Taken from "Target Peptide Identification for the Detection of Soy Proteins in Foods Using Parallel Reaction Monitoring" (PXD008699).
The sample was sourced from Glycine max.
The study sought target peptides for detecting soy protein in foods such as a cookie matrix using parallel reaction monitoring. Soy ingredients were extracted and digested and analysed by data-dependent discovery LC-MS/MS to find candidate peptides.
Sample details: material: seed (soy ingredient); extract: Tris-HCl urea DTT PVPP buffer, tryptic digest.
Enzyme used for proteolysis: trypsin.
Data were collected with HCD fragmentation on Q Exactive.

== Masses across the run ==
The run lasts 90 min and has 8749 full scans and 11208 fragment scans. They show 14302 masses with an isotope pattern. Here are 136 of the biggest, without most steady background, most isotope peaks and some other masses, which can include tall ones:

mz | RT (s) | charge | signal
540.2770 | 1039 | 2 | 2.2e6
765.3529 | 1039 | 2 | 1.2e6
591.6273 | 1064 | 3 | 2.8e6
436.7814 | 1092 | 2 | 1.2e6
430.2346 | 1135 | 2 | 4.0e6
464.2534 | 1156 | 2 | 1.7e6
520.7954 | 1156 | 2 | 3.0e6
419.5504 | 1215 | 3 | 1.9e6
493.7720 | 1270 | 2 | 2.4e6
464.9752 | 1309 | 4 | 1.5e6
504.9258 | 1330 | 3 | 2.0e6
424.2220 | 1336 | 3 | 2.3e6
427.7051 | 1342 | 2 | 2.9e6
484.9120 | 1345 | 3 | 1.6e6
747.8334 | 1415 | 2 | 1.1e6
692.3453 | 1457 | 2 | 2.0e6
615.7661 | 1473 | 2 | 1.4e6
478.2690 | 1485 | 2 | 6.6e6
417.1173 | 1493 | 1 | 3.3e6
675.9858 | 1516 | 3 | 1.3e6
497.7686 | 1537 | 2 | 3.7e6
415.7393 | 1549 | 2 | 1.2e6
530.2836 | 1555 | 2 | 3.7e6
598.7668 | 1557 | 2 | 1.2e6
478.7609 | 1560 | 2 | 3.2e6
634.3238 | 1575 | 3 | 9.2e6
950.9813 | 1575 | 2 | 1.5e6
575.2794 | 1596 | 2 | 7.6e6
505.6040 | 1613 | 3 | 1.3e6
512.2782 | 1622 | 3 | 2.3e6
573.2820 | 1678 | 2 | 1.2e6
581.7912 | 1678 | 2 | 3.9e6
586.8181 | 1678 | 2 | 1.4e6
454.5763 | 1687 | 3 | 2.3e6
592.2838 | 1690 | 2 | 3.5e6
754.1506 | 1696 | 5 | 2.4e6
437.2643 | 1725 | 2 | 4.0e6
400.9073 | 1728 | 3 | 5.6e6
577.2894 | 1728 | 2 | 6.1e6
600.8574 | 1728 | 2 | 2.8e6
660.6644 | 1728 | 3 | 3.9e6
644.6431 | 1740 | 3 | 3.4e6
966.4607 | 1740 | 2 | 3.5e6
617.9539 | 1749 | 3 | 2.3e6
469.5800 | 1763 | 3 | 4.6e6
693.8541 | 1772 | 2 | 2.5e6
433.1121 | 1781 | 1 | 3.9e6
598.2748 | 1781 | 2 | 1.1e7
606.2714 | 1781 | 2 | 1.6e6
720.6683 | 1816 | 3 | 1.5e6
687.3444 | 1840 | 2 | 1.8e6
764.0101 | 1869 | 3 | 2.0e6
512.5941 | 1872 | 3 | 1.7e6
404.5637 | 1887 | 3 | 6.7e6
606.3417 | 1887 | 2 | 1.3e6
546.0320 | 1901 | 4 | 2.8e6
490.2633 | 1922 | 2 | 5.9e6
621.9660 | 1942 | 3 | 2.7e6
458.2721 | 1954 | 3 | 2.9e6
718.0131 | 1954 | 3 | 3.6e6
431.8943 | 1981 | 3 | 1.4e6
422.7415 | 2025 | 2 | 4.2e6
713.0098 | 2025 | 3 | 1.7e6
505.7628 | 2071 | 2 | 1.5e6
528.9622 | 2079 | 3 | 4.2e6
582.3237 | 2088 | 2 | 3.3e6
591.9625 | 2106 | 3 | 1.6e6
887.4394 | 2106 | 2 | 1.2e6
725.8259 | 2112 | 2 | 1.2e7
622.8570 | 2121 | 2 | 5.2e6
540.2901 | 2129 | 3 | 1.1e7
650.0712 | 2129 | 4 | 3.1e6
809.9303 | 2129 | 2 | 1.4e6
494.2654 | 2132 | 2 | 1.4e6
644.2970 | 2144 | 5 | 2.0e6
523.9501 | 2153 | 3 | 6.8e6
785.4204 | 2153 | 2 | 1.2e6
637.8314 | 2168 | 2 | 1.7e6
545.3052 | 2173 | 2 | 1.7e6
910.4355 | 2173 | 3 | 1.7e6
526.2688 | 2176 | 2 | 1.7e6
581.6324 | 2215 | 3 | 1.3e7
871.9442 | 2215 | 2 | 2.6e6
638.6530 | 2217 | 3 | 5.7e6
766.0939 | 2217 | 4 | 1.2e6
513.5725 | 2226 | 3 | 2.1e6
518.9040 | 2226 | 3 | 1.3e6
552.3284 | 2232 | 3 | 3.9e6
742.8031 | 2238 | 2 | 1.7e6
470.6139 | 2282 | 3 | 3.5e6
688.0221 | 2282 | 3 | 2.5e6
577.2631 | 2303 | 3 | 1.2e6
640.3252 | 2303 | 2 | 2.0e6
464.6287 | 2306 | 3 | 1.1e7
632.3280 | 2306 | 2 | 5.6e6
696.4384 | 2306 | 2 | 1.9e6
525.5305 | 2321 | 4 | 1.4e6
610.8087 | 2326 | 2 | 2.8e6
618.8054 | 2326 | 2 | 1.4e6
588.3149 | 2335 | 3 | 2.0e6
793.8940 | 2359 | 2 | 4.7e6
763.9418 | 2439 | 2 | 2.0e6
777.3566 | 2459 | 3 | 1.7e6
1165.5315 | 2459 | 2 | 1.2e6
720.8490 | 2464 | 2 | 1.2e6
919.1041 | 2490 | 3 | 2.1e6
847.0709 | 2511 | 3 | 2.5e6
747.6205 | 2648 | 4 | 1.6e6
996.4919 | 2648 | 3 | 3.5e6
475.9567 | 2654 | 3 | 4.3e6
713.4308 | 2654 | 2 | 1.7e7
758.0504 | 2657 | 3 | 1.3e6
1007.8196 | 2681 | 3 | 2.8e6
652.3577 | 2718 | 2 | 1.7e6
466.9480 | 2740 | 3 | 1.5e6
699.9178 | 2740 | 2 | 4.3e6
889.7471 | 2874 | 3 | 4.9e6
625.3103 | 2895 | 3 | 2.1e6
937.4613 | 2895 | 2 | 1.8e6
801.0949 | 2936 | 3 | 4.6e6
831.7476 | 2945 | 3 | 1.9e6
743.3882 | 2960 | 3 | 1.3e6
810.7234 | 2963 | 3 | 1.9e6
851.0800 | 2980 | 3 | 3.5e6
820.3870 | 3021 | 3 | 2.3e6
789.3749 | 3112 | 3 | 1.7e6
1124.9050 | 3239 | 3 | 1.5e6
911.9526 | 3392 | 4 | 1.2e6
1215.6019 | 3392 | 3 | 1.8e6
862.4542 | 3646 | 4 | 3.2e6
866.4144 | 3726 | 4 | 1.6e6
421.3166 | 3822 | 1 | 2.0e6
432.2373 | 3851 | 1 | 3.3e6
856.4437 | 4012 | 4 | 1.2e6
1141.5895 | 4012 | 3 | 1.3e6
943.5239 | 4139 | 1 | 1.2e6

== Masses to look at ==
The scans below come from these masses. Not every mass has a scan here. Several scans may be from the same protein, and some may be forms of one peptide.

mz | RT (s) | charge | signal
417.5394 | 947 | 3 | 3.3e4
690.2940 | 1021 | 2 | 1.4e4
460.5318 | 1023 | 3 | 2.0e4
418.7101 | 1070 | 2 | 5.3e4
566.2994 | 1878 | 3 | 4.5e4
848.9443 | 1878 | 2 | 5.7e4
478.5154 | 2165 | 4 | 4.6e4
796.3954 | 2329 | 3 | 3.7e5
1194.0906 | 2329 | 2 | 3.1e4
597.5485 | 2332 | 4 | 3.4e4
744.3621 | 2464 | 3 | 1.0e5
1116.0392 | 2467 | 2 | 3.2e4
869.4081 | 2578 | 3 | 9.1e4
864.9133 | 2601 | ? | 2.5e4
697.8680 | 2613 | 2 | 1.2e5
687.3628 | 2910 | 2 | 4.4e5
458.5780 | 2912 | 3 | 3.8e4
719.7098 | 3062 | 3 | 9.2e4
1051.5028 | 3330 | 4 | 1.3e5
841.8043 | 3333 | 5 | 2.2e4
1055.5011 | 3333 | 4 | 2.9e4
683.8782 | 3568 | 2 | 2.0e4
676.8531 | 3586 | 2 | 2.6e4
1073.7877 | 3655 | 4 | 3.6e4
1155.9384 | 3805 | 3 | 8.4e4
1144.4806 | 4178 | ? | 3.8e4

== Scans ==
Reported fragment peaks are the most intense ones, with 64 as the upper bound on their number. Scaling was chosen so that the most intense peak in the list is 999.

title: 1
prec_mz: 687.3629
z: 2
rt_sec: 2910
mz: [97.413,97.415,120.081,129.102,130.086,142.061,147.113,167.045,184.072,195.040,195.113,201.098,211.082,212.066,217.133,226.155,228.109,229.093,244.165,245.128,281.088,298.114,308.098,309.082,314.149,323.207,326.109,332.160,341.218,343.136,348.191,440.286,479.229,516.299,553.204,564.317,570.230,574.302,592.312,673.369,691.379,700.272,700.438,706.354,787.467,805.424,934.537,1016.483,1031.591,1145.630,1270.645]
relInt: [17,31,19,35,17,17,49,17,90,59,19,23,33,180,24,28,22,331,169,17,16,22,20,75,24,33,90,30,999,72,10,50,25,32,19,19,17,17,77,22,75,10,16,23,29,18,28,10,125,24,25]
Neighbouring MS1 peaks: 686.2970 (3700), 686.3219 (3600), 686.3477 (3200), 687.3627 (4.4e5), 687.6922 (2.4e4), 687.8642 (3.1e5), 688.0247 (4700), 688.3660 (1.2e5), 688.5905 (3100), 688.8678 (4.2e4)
Ions assigned: 147.113 = y1+ +K; 244.165 = y2+ +P; 341.218 = y3+ +P; 440.286 = y4+ +V; 700.438 = y6+ +FL; 787.467 = y7+ +S; 934.537 = y8+ +F; 1031.591 = y9+ +P; 516.299 = y9++; 1145.630 = y10+ +N; 229.093 = b2+ +NN; 343.136 = b3+ +N; 129.102 = y1-H2O+; 130.086 = y1-NH3+; 226.155 = y2-H2O+; 323.207 = y3-H2O+; 564.317 = y10-H2O++; 211.082 = b2-H2O+; 212.066 = b2-NH3+; 326.109 = b3-NH3+; 570.230 = b5-NH3+; 1016.483 = b9-NH3+; 201.098 = a2+; 195.113 = internal PP; 217.133 = internal PF-CO; 245.128 = internal PF; 314.149 = internal PFS-H2O; 332.160 = internal PFS; 348.191 = internal SFL; 479.229 = internal PFSF; 592.312 = internal PFSFL; 691.379 = internal PFSFLV; 120.081 = imm F
Peptide candidates:
- NNNPFSFLVPPK (confidence 99%)
From: Glycinin G3 (GY3, P11828)

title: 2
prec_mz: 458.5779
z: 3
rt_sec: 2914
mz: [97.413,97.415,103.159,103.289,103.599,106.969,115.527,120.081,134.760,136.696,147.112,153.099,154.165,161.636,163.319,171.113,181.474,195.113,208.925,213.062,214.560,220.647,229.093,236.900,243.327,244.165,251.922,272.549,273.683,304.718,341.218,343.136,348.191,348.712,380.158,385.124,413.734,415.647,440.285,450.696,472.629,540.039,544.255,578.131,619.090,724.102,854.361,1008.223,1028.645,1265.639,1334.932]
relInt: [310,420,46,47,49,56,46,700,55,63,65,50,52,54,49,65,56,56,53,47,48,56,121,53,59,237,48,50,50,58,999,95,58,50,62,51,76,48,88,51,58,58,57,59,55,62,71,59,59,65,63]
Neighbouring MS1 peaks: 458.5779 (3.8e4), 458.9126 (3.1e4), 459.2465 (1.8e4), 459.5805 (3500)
Same neutral mass as scan 1, in a different charge state and at about the same time. The peaks in common include scan 1's b2+, b3+, y1+, y2+, y3+ and y4+.
Ions assigned: 147.112 = y1+ +K; 244.165 = y2+ +P; 341.218 = y3+ +P; 171.113 = y3++; 440.285 = y4+ +V; 220.647 = y4++; 229.093 = b2+ +NN; 343.136 = b3+ +N; 195.113 = internal PP; 348.191 = internal SFL; 120.081 = imm F
Peptide candidates:
- NNNPFSFLVPPK (confidence 99%)
From: Glycinin G3 (GY3, P11828)

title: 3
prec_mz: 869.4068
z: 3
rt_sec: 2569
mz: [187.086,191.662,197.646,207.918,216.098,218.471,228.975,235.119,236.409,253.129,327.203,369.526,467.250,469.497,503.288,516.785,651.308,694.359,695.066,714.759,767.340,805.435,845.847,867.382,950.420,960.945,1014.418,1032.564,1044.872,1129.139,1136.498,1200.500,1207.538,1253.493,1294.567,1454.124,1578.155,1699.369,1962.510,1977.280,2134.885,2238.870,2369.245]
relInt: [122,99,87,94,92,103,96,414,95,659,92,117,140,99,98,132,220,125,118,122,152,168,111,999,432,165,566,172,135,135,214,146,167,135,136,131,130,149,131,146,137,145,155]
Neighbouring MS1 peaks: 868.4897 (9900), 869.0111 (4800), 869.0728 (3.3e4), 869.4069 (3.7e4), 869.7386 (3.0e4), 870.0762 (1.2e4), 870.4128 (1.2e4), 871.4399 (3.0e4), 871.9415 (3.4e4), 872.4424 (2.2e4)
Ions assigned: no ion series assigned
Peptide candidates: no reliable match
Some peaks fit a peptide that may have been co-isolated: FPQPHVVQVSQSAWM[Oxidation]TDEEFAR (3+, m/z 869.07): 651.308 = y5+; 805.435 = b7+; 867.382 = y7+; 1014.418 = y8+; 1032.564 = b9+; 1200.500 = y9+

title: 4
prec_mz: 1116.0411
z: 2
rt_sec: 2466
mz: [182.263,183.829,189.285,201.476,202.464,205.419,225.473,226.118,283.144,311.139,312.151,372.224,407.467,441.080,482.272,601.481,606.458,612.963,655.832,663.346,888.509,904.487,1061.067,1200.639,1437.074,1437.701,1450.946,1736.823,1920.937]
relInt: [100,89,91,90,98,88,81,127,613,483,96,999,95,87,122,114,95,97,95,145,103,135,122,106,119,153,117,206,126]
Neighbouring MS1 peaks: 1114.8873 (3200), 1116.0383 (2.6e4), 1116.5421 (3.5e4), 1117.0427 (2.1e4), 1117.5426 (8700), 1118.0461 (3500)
Ions assigned: 372.224 = y3+ +PQK; 663.346 = y5+ +YQ; 904.487 = y7+ +LQ; 1437.701 = y11+; 1736.823 = y14+ +GNQ; 1920.937 = y16+ +LA; 311.139 = b2+ +FY; 482.272 = y4-H2O+; 283.144 = a2+; 226.118 = internal QP
Peptide candidates:
- FYLAGNQEQEFLQYQPQK (confidence 90%)
From: Glycinin G3 (GY3, P11828)

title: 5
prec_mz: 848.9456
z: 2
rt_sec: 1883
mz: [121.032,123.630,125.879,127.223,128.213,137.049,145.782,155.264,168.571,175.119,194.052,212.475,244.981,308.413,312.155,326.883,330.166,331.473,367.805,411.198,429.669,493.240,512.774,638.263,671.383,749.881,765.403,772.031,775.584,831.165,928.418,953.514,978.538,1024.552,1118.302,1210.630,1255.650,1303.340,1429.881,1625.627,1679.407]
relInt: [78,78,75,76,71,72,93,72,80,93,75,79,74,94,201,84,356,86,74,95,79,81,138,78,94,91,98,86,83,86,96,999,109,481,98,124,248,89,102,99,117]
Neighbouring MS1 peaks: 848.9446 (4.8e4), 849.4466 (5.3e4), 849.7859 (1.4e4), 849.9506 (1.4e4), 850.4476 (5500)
Ions assigned: 175.119 = y1+ +R; 671.383 = y6+; 953.514 = y9+ +PNA; 1024.552 = y10+ +A; 512.774 = y10++; 330.166 = b3+ +ESL; 312.155 = b3-H2O+
Peptide candidates:
- ESLITEAPNAPVTAQR (confidence 90%)
From: Ca+2-binding EF hand protein (GmPM13, O23959)

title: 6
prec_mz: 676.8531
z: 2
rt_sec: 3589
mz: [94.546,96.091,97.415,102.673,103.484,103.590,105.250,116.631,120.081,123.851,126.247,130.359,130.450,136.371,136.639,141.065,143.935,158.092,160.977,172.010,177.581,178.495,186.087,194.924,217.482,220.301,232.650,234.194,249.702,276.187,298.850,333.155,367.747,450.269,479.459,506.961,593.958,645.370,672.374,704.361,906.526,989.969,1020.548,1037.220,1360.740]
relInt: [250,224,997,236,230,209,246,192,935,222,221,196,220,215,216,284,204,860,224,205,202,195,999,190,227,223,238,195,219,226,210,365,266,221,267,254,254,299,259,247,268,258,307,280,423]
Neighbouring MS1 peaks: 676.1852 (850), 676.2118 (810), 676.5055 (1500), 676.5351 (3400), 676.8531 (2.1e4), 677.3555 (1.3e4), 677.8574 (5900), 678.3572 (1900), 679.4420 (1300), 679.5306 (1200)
Ions assigned: 645.370 = y6+; 1020.548 = y9+ +DIF; 186.087 = b2+ +NA; 333.155 = b3+ +F; 158.092 = a2+; 120.081 = imm F
Peptide candidates:
- NAFDIFGWLAAK (confidence 90%)
From: Ca+2-binding EF hand protein (GmPM13, O23959)

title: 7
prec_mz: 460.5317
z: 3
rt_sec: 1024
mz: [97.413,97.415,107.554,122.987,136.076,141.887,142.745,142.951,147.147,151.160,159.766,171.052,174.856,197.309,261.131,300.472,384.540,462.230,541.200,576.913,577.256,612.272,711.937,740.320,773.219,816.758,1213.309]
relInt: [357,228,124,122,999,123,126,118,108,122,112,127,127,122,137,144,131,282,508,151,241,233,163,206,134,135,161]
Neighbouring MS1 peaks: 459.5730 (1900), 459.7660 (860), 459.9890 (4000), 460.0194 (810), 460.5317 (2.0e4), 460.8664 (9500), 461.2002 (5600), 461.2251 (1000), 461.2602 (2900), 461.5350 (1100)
Ions assigned: 462.230 = y4+; 577.256 = y5+ +D; 740.320 = y6+ +Y; 541.200 = b6+; 136.076 = imm Y
Peptide candidates:
- HGSDSGVYDTEGR (confidence 90%)
From: Ca+2-binding EF hand protein (GmPM13, O23959)

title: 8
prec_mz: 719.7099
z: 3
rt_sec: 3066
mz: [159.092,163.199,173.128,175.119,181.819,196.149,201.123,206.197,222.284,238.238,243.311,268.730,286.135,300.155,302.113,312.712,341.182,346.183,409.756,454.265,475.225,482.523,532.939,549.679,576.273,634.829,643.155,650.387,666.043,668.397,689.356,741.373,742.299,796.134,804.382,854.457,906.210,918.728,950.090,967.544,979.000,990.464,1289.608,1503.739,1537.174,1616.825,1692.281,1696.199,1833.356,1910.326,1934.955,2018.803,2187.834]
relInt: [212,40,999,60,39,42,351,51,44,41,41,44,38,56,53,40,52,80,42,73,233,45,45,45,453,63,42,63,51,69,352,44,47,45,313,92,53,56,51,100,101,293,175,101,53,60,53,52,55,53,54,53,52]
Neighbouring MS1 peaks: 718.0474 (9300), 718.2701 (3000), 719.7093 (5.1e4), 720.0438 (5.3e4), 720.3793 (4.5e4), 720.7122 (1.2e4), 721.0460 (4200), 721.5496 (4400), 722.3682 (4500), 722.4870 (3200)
Ions assigned: 175.119 = y1+ +R; 346.183 = y3+ +GN; 475.225 = y4+ +E; 576.273 = y5+ +T; 689.356 = y6+ +L; 804.382 = y7+ +D; 990.464 = y8+ +W; 1289.608 = y11+ +GEL; 1503.739 = y13+ +TL; 1616.825 = y14+ +L; 979.000 = y17++ +PDK; 201.123 = b2+ +TV; 454.265 = b9-H2O++; 173.128 = a2+; 300.155 = internal LGE; 302.113 = internal WD; 341.182 = internal PDK; 668.397 = internal PDKLTL; 159.092 = imm W
Peptide candidates:
- TVPDKLTLGELWDLTEGNR (confidence 99%)
From: Ca+2-binding EF hand protein (GmPM13, O23959)

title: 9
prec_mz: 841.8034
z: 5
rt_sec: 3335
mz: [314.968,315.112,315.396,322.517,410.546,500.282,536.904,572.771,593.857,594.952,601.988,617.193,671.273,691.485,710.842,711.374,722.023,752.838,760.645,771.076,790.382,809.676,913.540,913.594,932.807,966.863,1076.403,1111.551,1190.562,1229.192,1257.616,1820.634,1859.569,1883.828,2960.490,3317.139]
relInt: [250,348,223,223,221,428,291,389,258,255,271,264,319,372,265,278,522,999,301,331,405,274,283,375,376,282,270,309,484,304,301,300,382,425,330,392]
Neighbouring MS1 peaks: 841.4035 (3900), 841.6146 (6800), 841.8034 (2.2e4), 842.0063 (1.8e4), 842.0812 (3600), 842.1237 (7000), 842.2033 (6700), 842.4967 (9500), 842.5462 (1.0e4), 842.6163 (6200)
Ions assigned: 500.282 = y4+; 1190.562 = y10+; 752.838 = y13++ +PGC[Carbamidomethyl]; 790.382 = b7+; 572.771 = b10++ +PQE; 1257.616 = b11+ +I; 710.842 = b12++ +Y; 315.112 = internal PGC[Carbamidomethyl]
Peptide candidates:
- RPSYTNAPQEIYIQQGSGIFGMIFPGC[Carbamidomethyl]PSTFEEPQQK isolated at M+2 (confidence 55%)
- anything else (confidence 45%)
From: Glycinin G3 (GY3, P11828), if the peptide is right

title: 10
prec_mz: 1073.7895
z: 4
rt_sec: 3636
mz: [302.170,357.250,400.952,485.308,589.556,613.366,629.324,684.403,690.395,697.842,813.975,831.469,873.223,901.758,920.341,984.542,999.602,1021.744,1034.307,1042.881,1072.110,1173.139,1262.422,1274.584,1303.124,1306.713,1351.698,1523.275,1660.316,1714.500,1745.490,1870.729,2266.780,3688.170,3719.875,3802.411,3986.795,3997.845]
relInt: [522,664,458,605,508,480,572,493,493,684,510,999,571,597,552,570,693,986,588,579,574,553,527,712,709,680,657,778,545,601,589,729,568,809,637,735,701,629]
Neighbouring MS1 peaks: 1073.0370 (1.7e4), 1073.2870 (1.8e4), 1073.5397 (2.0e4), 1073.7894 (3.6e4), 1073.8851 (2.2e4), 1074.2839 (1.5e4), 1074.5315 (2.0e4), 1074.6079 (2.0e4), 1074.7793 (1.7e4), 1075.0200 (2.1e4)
Ions assigned: no ion series assigned
Peptide candidates: unassigned

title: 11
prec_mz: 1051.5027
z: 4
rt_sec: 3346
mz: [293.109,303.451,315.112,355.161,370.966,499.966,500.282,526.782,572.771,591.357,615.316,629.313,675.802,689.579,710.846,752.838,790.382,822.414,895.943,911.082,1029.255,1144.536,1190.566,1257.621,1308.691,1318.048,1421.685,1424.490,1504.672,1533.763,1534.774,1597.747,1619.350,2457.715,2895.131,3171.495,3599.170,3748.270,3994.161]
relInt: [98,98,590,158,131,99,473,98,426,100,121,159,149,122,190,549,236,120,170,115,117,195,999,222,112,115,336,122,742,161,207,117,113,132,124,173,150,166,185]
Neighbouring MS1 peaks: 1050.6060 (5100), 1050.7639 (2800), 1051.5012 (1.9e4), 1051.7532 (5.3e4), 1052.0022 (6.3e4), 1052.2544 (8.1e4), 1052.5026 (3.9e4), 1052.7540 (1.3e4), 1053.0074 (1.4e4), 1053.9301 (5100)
Ions assigned: 500.282 = y4+; 1190.566 = y10+; 675.802 = y11++ +C[Carbamidomethyl]; 1504.672 = y13+ +PG; 752.838 = y13++; 790.382 = b7+; 1144.536 = b10+ +PQE; 572.771 = b10++; 1257.621 = b11+ +I; 710.846 = b12++ +Y; 1533.763 = b13+ +I; 3171.495 = y28-NH3+; 822.414 = b14-H2O++; 315.112 = internal PGC[Carbamidomethyl]; 355.161 = internal PQE; 1534.774 = b13+ iso1
Peptide candidates:
- RPSYTNAPQEIYIQQGSGIFGMIFPGC[Carbamidomethyl]PSTFEEPQQK (confidence 90%)
From: Glycinin G3 (GY3, P11828)

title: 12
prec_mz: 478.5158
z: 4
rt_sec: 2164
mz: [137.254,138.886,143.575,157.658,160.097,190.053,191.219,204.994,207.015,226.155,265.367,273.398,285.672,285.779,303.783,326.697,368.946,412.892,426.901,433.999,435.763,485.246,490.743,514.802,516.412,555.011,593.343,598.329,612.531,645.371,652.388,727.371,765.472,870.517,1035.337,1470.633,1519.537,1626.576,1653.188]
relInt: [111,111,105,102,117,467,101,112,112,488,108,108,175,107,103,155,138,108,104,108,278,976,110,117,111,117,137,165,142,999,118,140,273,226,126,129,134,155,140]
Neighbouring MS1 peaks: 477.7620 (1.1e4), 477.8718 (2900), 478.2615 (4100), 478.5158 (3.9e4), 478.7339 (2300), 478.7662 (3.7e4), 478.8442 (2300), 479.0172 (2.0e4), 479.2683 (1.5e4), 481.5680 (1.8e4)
Ions assigned: 645.371 = y5+; 870.517 = y7+ +PK; 435.763 = y7++; 485.246 = b4+; 598.329 = b5+ +L; 727.371 = b6+ +E
Peptide candidates:
- VRNDLENSLPKPYLPR (confidence 90%)
From: Ca+2-binding EF hand protein (GmPM13, O23959)

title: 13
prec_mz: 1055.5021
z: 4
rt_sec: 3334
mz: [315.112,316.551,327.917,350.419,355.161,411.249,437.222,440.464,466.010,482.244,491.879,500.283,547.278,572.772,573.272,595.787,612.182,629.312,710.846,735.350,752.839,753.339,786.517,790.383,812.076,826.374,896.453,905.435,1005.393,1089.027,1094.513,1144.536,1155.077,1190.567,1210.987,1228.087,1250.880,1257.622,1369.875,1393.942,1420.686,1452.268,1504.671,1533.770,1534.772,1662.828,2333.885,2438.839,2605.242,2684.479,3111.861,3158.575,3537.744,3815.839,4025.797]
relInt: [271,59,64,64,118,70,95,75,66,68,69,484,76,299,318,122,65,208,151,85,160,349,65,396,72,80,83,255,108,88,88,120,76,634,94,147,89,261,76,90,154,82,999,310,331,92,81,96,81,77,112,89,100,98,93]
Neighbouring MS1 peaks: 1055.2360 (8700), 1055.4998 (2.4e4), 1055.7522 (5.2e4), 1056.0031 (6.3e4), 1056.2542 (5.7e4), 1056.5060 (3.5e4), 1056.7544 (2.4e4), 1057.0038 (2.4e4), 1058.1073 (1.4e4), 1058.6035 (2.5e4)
Relative to scan 11, the neutral mass is about 16.00 Da heavier. Recurring here: that scan's b10++, b11+, b12++, b13+, y4+, y10+, y13+ and y13++.
Ions assigned: 500.283 = y4+; 905.435 = y7+ +FEE; 1190.567 = y10+ +PST; 595.787 = y10++; 1504.671 = y13+ +PGC[Carbamidomethyl]; 752.839 = y13++; 826.374 = y14++ +F; 790.383 = b7+; 1144.536 = b10+ +PQE; 572.772 = b10++; 1257.622 = b11+ +I; 629.312 = b11++; 1420.686 = b12+ +Y; 710.846 = b12++; 1533.770 = b13+ +I; 1228.087 = b22++; 315.112 = internal PGC[Carbamidomethyl]; 355.161 = internal PQE; 573.272 = b10++ iso1; 1534.772 = b13+ iso1
Peptide candidates:
- RPSYTNAPQEIYIQQGSGIFGM[Oxidation]IFPGC[Carbamidomethyl]PSTFEEPQQK (confidence 90%)
From: Glycinin G3 (GY3, P11828)

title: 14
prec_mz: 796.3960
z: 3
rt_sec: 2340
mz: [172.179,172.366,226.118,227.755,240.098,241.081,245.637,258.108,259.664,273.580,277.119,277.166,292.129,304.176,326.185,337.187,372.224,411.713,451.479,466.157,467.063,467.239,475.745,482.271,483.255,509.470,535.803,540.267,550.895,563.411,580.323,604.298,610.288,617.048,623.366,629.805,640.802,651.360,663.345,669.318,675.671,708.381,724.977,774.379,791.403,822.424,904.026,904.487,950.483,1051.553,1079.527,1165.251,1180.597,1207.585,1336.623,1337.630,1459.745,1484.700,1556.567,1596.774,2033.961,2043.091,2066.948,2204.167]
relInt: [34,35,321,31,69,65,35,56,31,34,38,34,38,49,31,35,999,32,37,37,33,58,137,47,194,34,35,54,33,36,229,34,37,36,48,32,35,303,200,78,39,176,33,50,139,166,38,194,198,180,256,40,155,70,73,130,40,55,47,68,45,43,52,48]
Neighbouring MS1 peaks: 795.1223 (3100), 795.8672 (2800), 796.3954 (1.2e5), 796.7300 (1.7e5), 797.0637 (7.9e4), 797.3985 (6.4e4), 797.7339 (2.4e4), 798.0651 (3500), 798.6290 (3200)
Compared with scan 4, this peptide measures about 156.10 Da heavier. Recurring here: scan 4's y3+, y5+ and y7+. Moved by the same mass: scan 4's b2+ to 467.239 (b3+ here).
Ions assigned: 372.224 = y3+ +PQK; 663.345 = y5+ +YQ; 791.403 = y6+ +Q; 904.487 = y7+ +L; 1051.553 = y8+ +F; 1180.597 = y9+ +E; 304.176 = b2+ +RF; 467.239 = b3+ +Y; 580.323 = b4+ +L; 651.360 = b5+ +A; 326.185 = b5++; 708.381 = b6+ +G; 822.424 = b7+ +N; 411.713 = b7++; 950.483 = b8+ +Q; 475.745 = b8++; 1079.527 = b9+ +E; 540.267 = b9++; 1207.585 = b10+ +Q; 604.298 = b10++; 1336.623 = b11+ +E; 1596.774 = b13+ +FL; 482.271 = y4-H2O+; 483.255 = y4-NH3+; 774.379 = y6-NH3+; 623.366 = a5+; 226.118 = internal QP; 240.098 = internal QE-H2O; 258.108 = internal QE; 277.119 = internal EF; 292.129 = internal QY
Peptide candidates:
- RFYLAGNQEQEFLQYQPQK (confidence 99%)
From: Glycinin G3 (GY3, P11828)

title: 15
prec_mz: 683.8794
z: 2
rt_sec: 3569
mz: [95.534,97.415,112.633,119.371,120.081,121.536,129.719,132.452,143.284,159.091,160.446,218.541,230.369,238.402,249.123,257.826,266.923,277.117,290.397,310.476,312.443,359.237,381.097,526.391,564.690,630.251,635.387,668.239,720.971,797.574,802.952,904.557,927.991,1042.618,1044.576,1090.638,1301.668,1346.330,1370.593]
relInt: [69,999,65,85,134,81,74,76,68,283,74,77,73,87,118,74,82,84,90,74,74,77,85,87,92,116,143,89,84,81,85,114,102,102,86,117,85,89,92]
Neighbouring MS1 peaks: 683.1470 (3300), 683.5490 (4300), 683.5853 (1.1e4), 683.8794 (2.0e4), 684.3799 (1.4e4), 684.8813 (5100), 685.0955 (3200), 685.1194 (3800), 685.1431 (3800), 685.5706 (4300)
Ions assigned: 359.237 = y3+ +LAR; 635.387 = y5+ +YI; 904.557 = y8+ +GVL; 1090.638 = y9+ +W; 277.117 = b2+ +FE; 249.123 = a2+; 120.081 = imm F; 159.091 = imm W
Peptide candidates:
- FEWGVLYILAR (confidence 90%)
From: Ca+2-binding EF hand protein (GmPM13, O23959)

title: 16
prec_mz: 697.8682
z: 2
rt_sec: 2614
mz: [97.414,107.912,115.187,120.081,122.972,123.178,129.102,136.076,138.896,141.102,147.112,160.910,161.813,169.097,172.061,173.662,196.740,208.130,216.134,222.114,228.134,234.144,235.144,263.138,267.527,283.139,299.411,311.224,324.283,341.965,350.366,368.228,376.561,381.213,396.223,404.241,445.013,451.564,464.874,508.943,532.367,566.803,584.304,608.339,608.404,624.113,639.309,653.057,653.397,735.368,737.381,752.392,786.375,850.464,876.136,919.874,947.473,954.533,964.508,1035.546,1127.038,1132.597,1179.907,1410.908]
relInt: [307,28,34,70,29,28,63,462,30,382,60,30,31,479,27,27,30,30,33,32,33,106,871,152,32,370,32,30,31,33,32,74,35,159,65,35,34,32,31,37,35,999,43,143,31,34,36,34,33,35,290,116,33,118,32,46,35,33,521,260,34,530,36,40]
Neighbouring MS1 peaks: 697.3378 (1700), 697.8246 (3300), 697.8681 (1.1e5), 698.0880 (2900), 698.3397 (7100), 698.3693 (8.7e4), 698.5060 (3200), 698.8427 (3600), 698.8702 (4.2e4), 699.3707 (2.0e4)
Ions assigned: 147.112 = y1+ +K; 234.144 = y2+ +S; 381.213 = y3+ +F; 608.339 = y5+ +NI; 737.381 = y6+ +E; 850.464 = y7+ +I; 964.508 = y8+ +N; 1035.546 = y9+ +A; 1132.597 = y10+ +P; 566.803 = y10++; 263.138 = b2+ +YV; 129.102 = y1-H2O+; 216.134 = y2-H2O+; 947.473 = y8-NH3+; 235.144 = a2+; 141.102 = internal PA-CO; 169.097 = internal PA; 228.134 = internal NI; 283.139 = internal PAN; 396.223 = internal PANI; 639.309 = internal PANIEN; 120.081 = imm F; 136.076 = imm Y
Peptide candidates:
- YVPANIENIFSK (confidence 99%)
From: Ca+2-binding EF hand protein (GmPM13, O23959)

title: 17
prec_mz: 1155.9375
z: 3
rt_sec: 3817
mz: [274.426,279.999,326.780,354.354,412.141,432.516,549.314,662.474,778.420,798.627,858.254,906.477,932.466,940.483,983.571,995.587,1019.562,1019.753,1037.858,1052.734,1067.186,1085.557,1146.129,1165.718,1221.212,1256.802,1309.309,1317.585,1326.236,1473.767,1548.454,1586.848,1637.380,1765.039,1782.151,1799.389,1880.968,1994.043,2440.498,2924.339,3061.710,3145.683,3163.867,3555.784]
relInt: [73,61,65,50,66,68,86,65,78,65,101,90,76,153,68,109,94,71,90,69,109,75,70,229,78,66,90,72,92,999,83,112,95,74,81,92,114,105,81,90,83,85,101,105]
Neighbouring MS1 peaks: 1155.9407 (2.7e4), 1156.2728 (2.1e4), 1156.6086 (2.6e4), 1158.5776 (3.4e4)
Ions assigned: 549.314 = y4+; 778.420 = y6+ +QT; 906.477 = y7+ +Q; 1019.562 = y8+ +I; 1473.767 = y12+; 1586.848 = y13+ +L; 940.483 = b19++
Peptide candidates:
- TNDRPSIGNLAGANSLLNALPEEVIQQTFNLR (confidence 60%)
- anything else (confidence 40%)
From: Glycinin G3 (GY3, P11828), if the peptide is right

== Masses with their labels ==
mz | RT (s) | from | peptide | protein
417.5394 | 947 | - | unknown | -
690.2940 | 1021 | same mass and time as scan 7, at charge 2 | HGSDSGVYDTEGR | GmPM13
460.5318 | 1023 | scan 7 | HGSDSGVYDTEGR | GmPM13
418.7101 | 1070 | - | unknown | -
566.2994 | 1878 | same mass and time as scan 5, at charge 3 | ESLITEAPNAPVTAQR | GmPM13
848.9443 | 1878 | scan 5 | ESLITEAPNAPVTAQR | GmPM13
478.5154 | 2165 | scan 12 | VRNDLENSLPKPYLPR | GmPM13
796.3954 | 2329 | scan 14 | RFYLAGNQEQEFLQYQPQK | GY3
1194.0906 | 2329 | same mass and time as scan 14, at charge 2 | RFYLAGNQEQEFLQYQPQK | GY3
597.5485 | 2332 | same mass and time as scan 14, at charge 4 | RFYLAGNQEQEFLQYQPQK | GY3
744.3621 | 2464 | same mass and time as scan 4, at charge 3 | FYLAGNQEQEFLQYQPQK | GY3
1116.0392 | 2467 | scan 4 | FYLAGNQEQEFLQYQPQK | GY3
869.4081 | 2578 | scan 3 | unknown | -
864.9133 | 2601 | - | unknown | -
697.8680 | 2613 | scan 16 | YVPANIENIFSK | GmPM13
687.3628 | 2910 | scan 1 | NNNPFSFLVPPK | GY3
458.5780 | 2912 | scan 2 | NNNPFSFLVPPK | GY3
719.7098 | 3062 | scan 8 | TVPDKLTLGELWDLTEGNR | GmPM13
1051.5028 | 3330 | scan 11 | RPSYTNAPQEIYIQQGSGIFGMIFPGC[Carbamidomethyl]PSTFEEPQQK | GY3
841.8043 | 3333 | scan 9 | RPSYTNAPQEIYIQQGSGIFGMIFPGC[Carbamidomethyl]PSTFEEPQQK isolated at M+2 (uncertain) | GY3, if the peptide is right
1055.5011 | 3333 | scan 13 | RPSYTNAPQEIYIQQGSGIFGM[Oxidation]IFPGC[Carbamidomethyl]PSTFEEPQQK | GY3
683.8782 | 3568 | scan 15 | FEWGVLYILAR | GmPM13
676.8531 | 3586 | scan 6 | NAFDIFGWLAAK | GmPM13
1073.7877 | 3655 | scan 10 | unknown | -
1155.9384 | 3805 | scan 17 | TNDRPSIGNLAGANSLLNALPEEVIQQTFNLR (uncertain) | GY3, if the peptide is right
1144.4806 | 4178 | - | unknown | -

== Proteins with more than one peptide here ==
- Scans 1, 2, 4, 11, 13 and 14: 4 peptides of Glycinin G3 (GY3, P11828). These scans cover residues 81-117, 178-196 and 462-473 of its 481 residues. Scans 9 and 17 may belong here too.
- Scans 5, 6, 7, 8, 12, 15 and 16: 7 peptides of Ca+2-binding EF hand protein (GmPM13, O23959). These scans cover residues 8-23, 25-40, 135-159 and 163-204 of its 239 residues.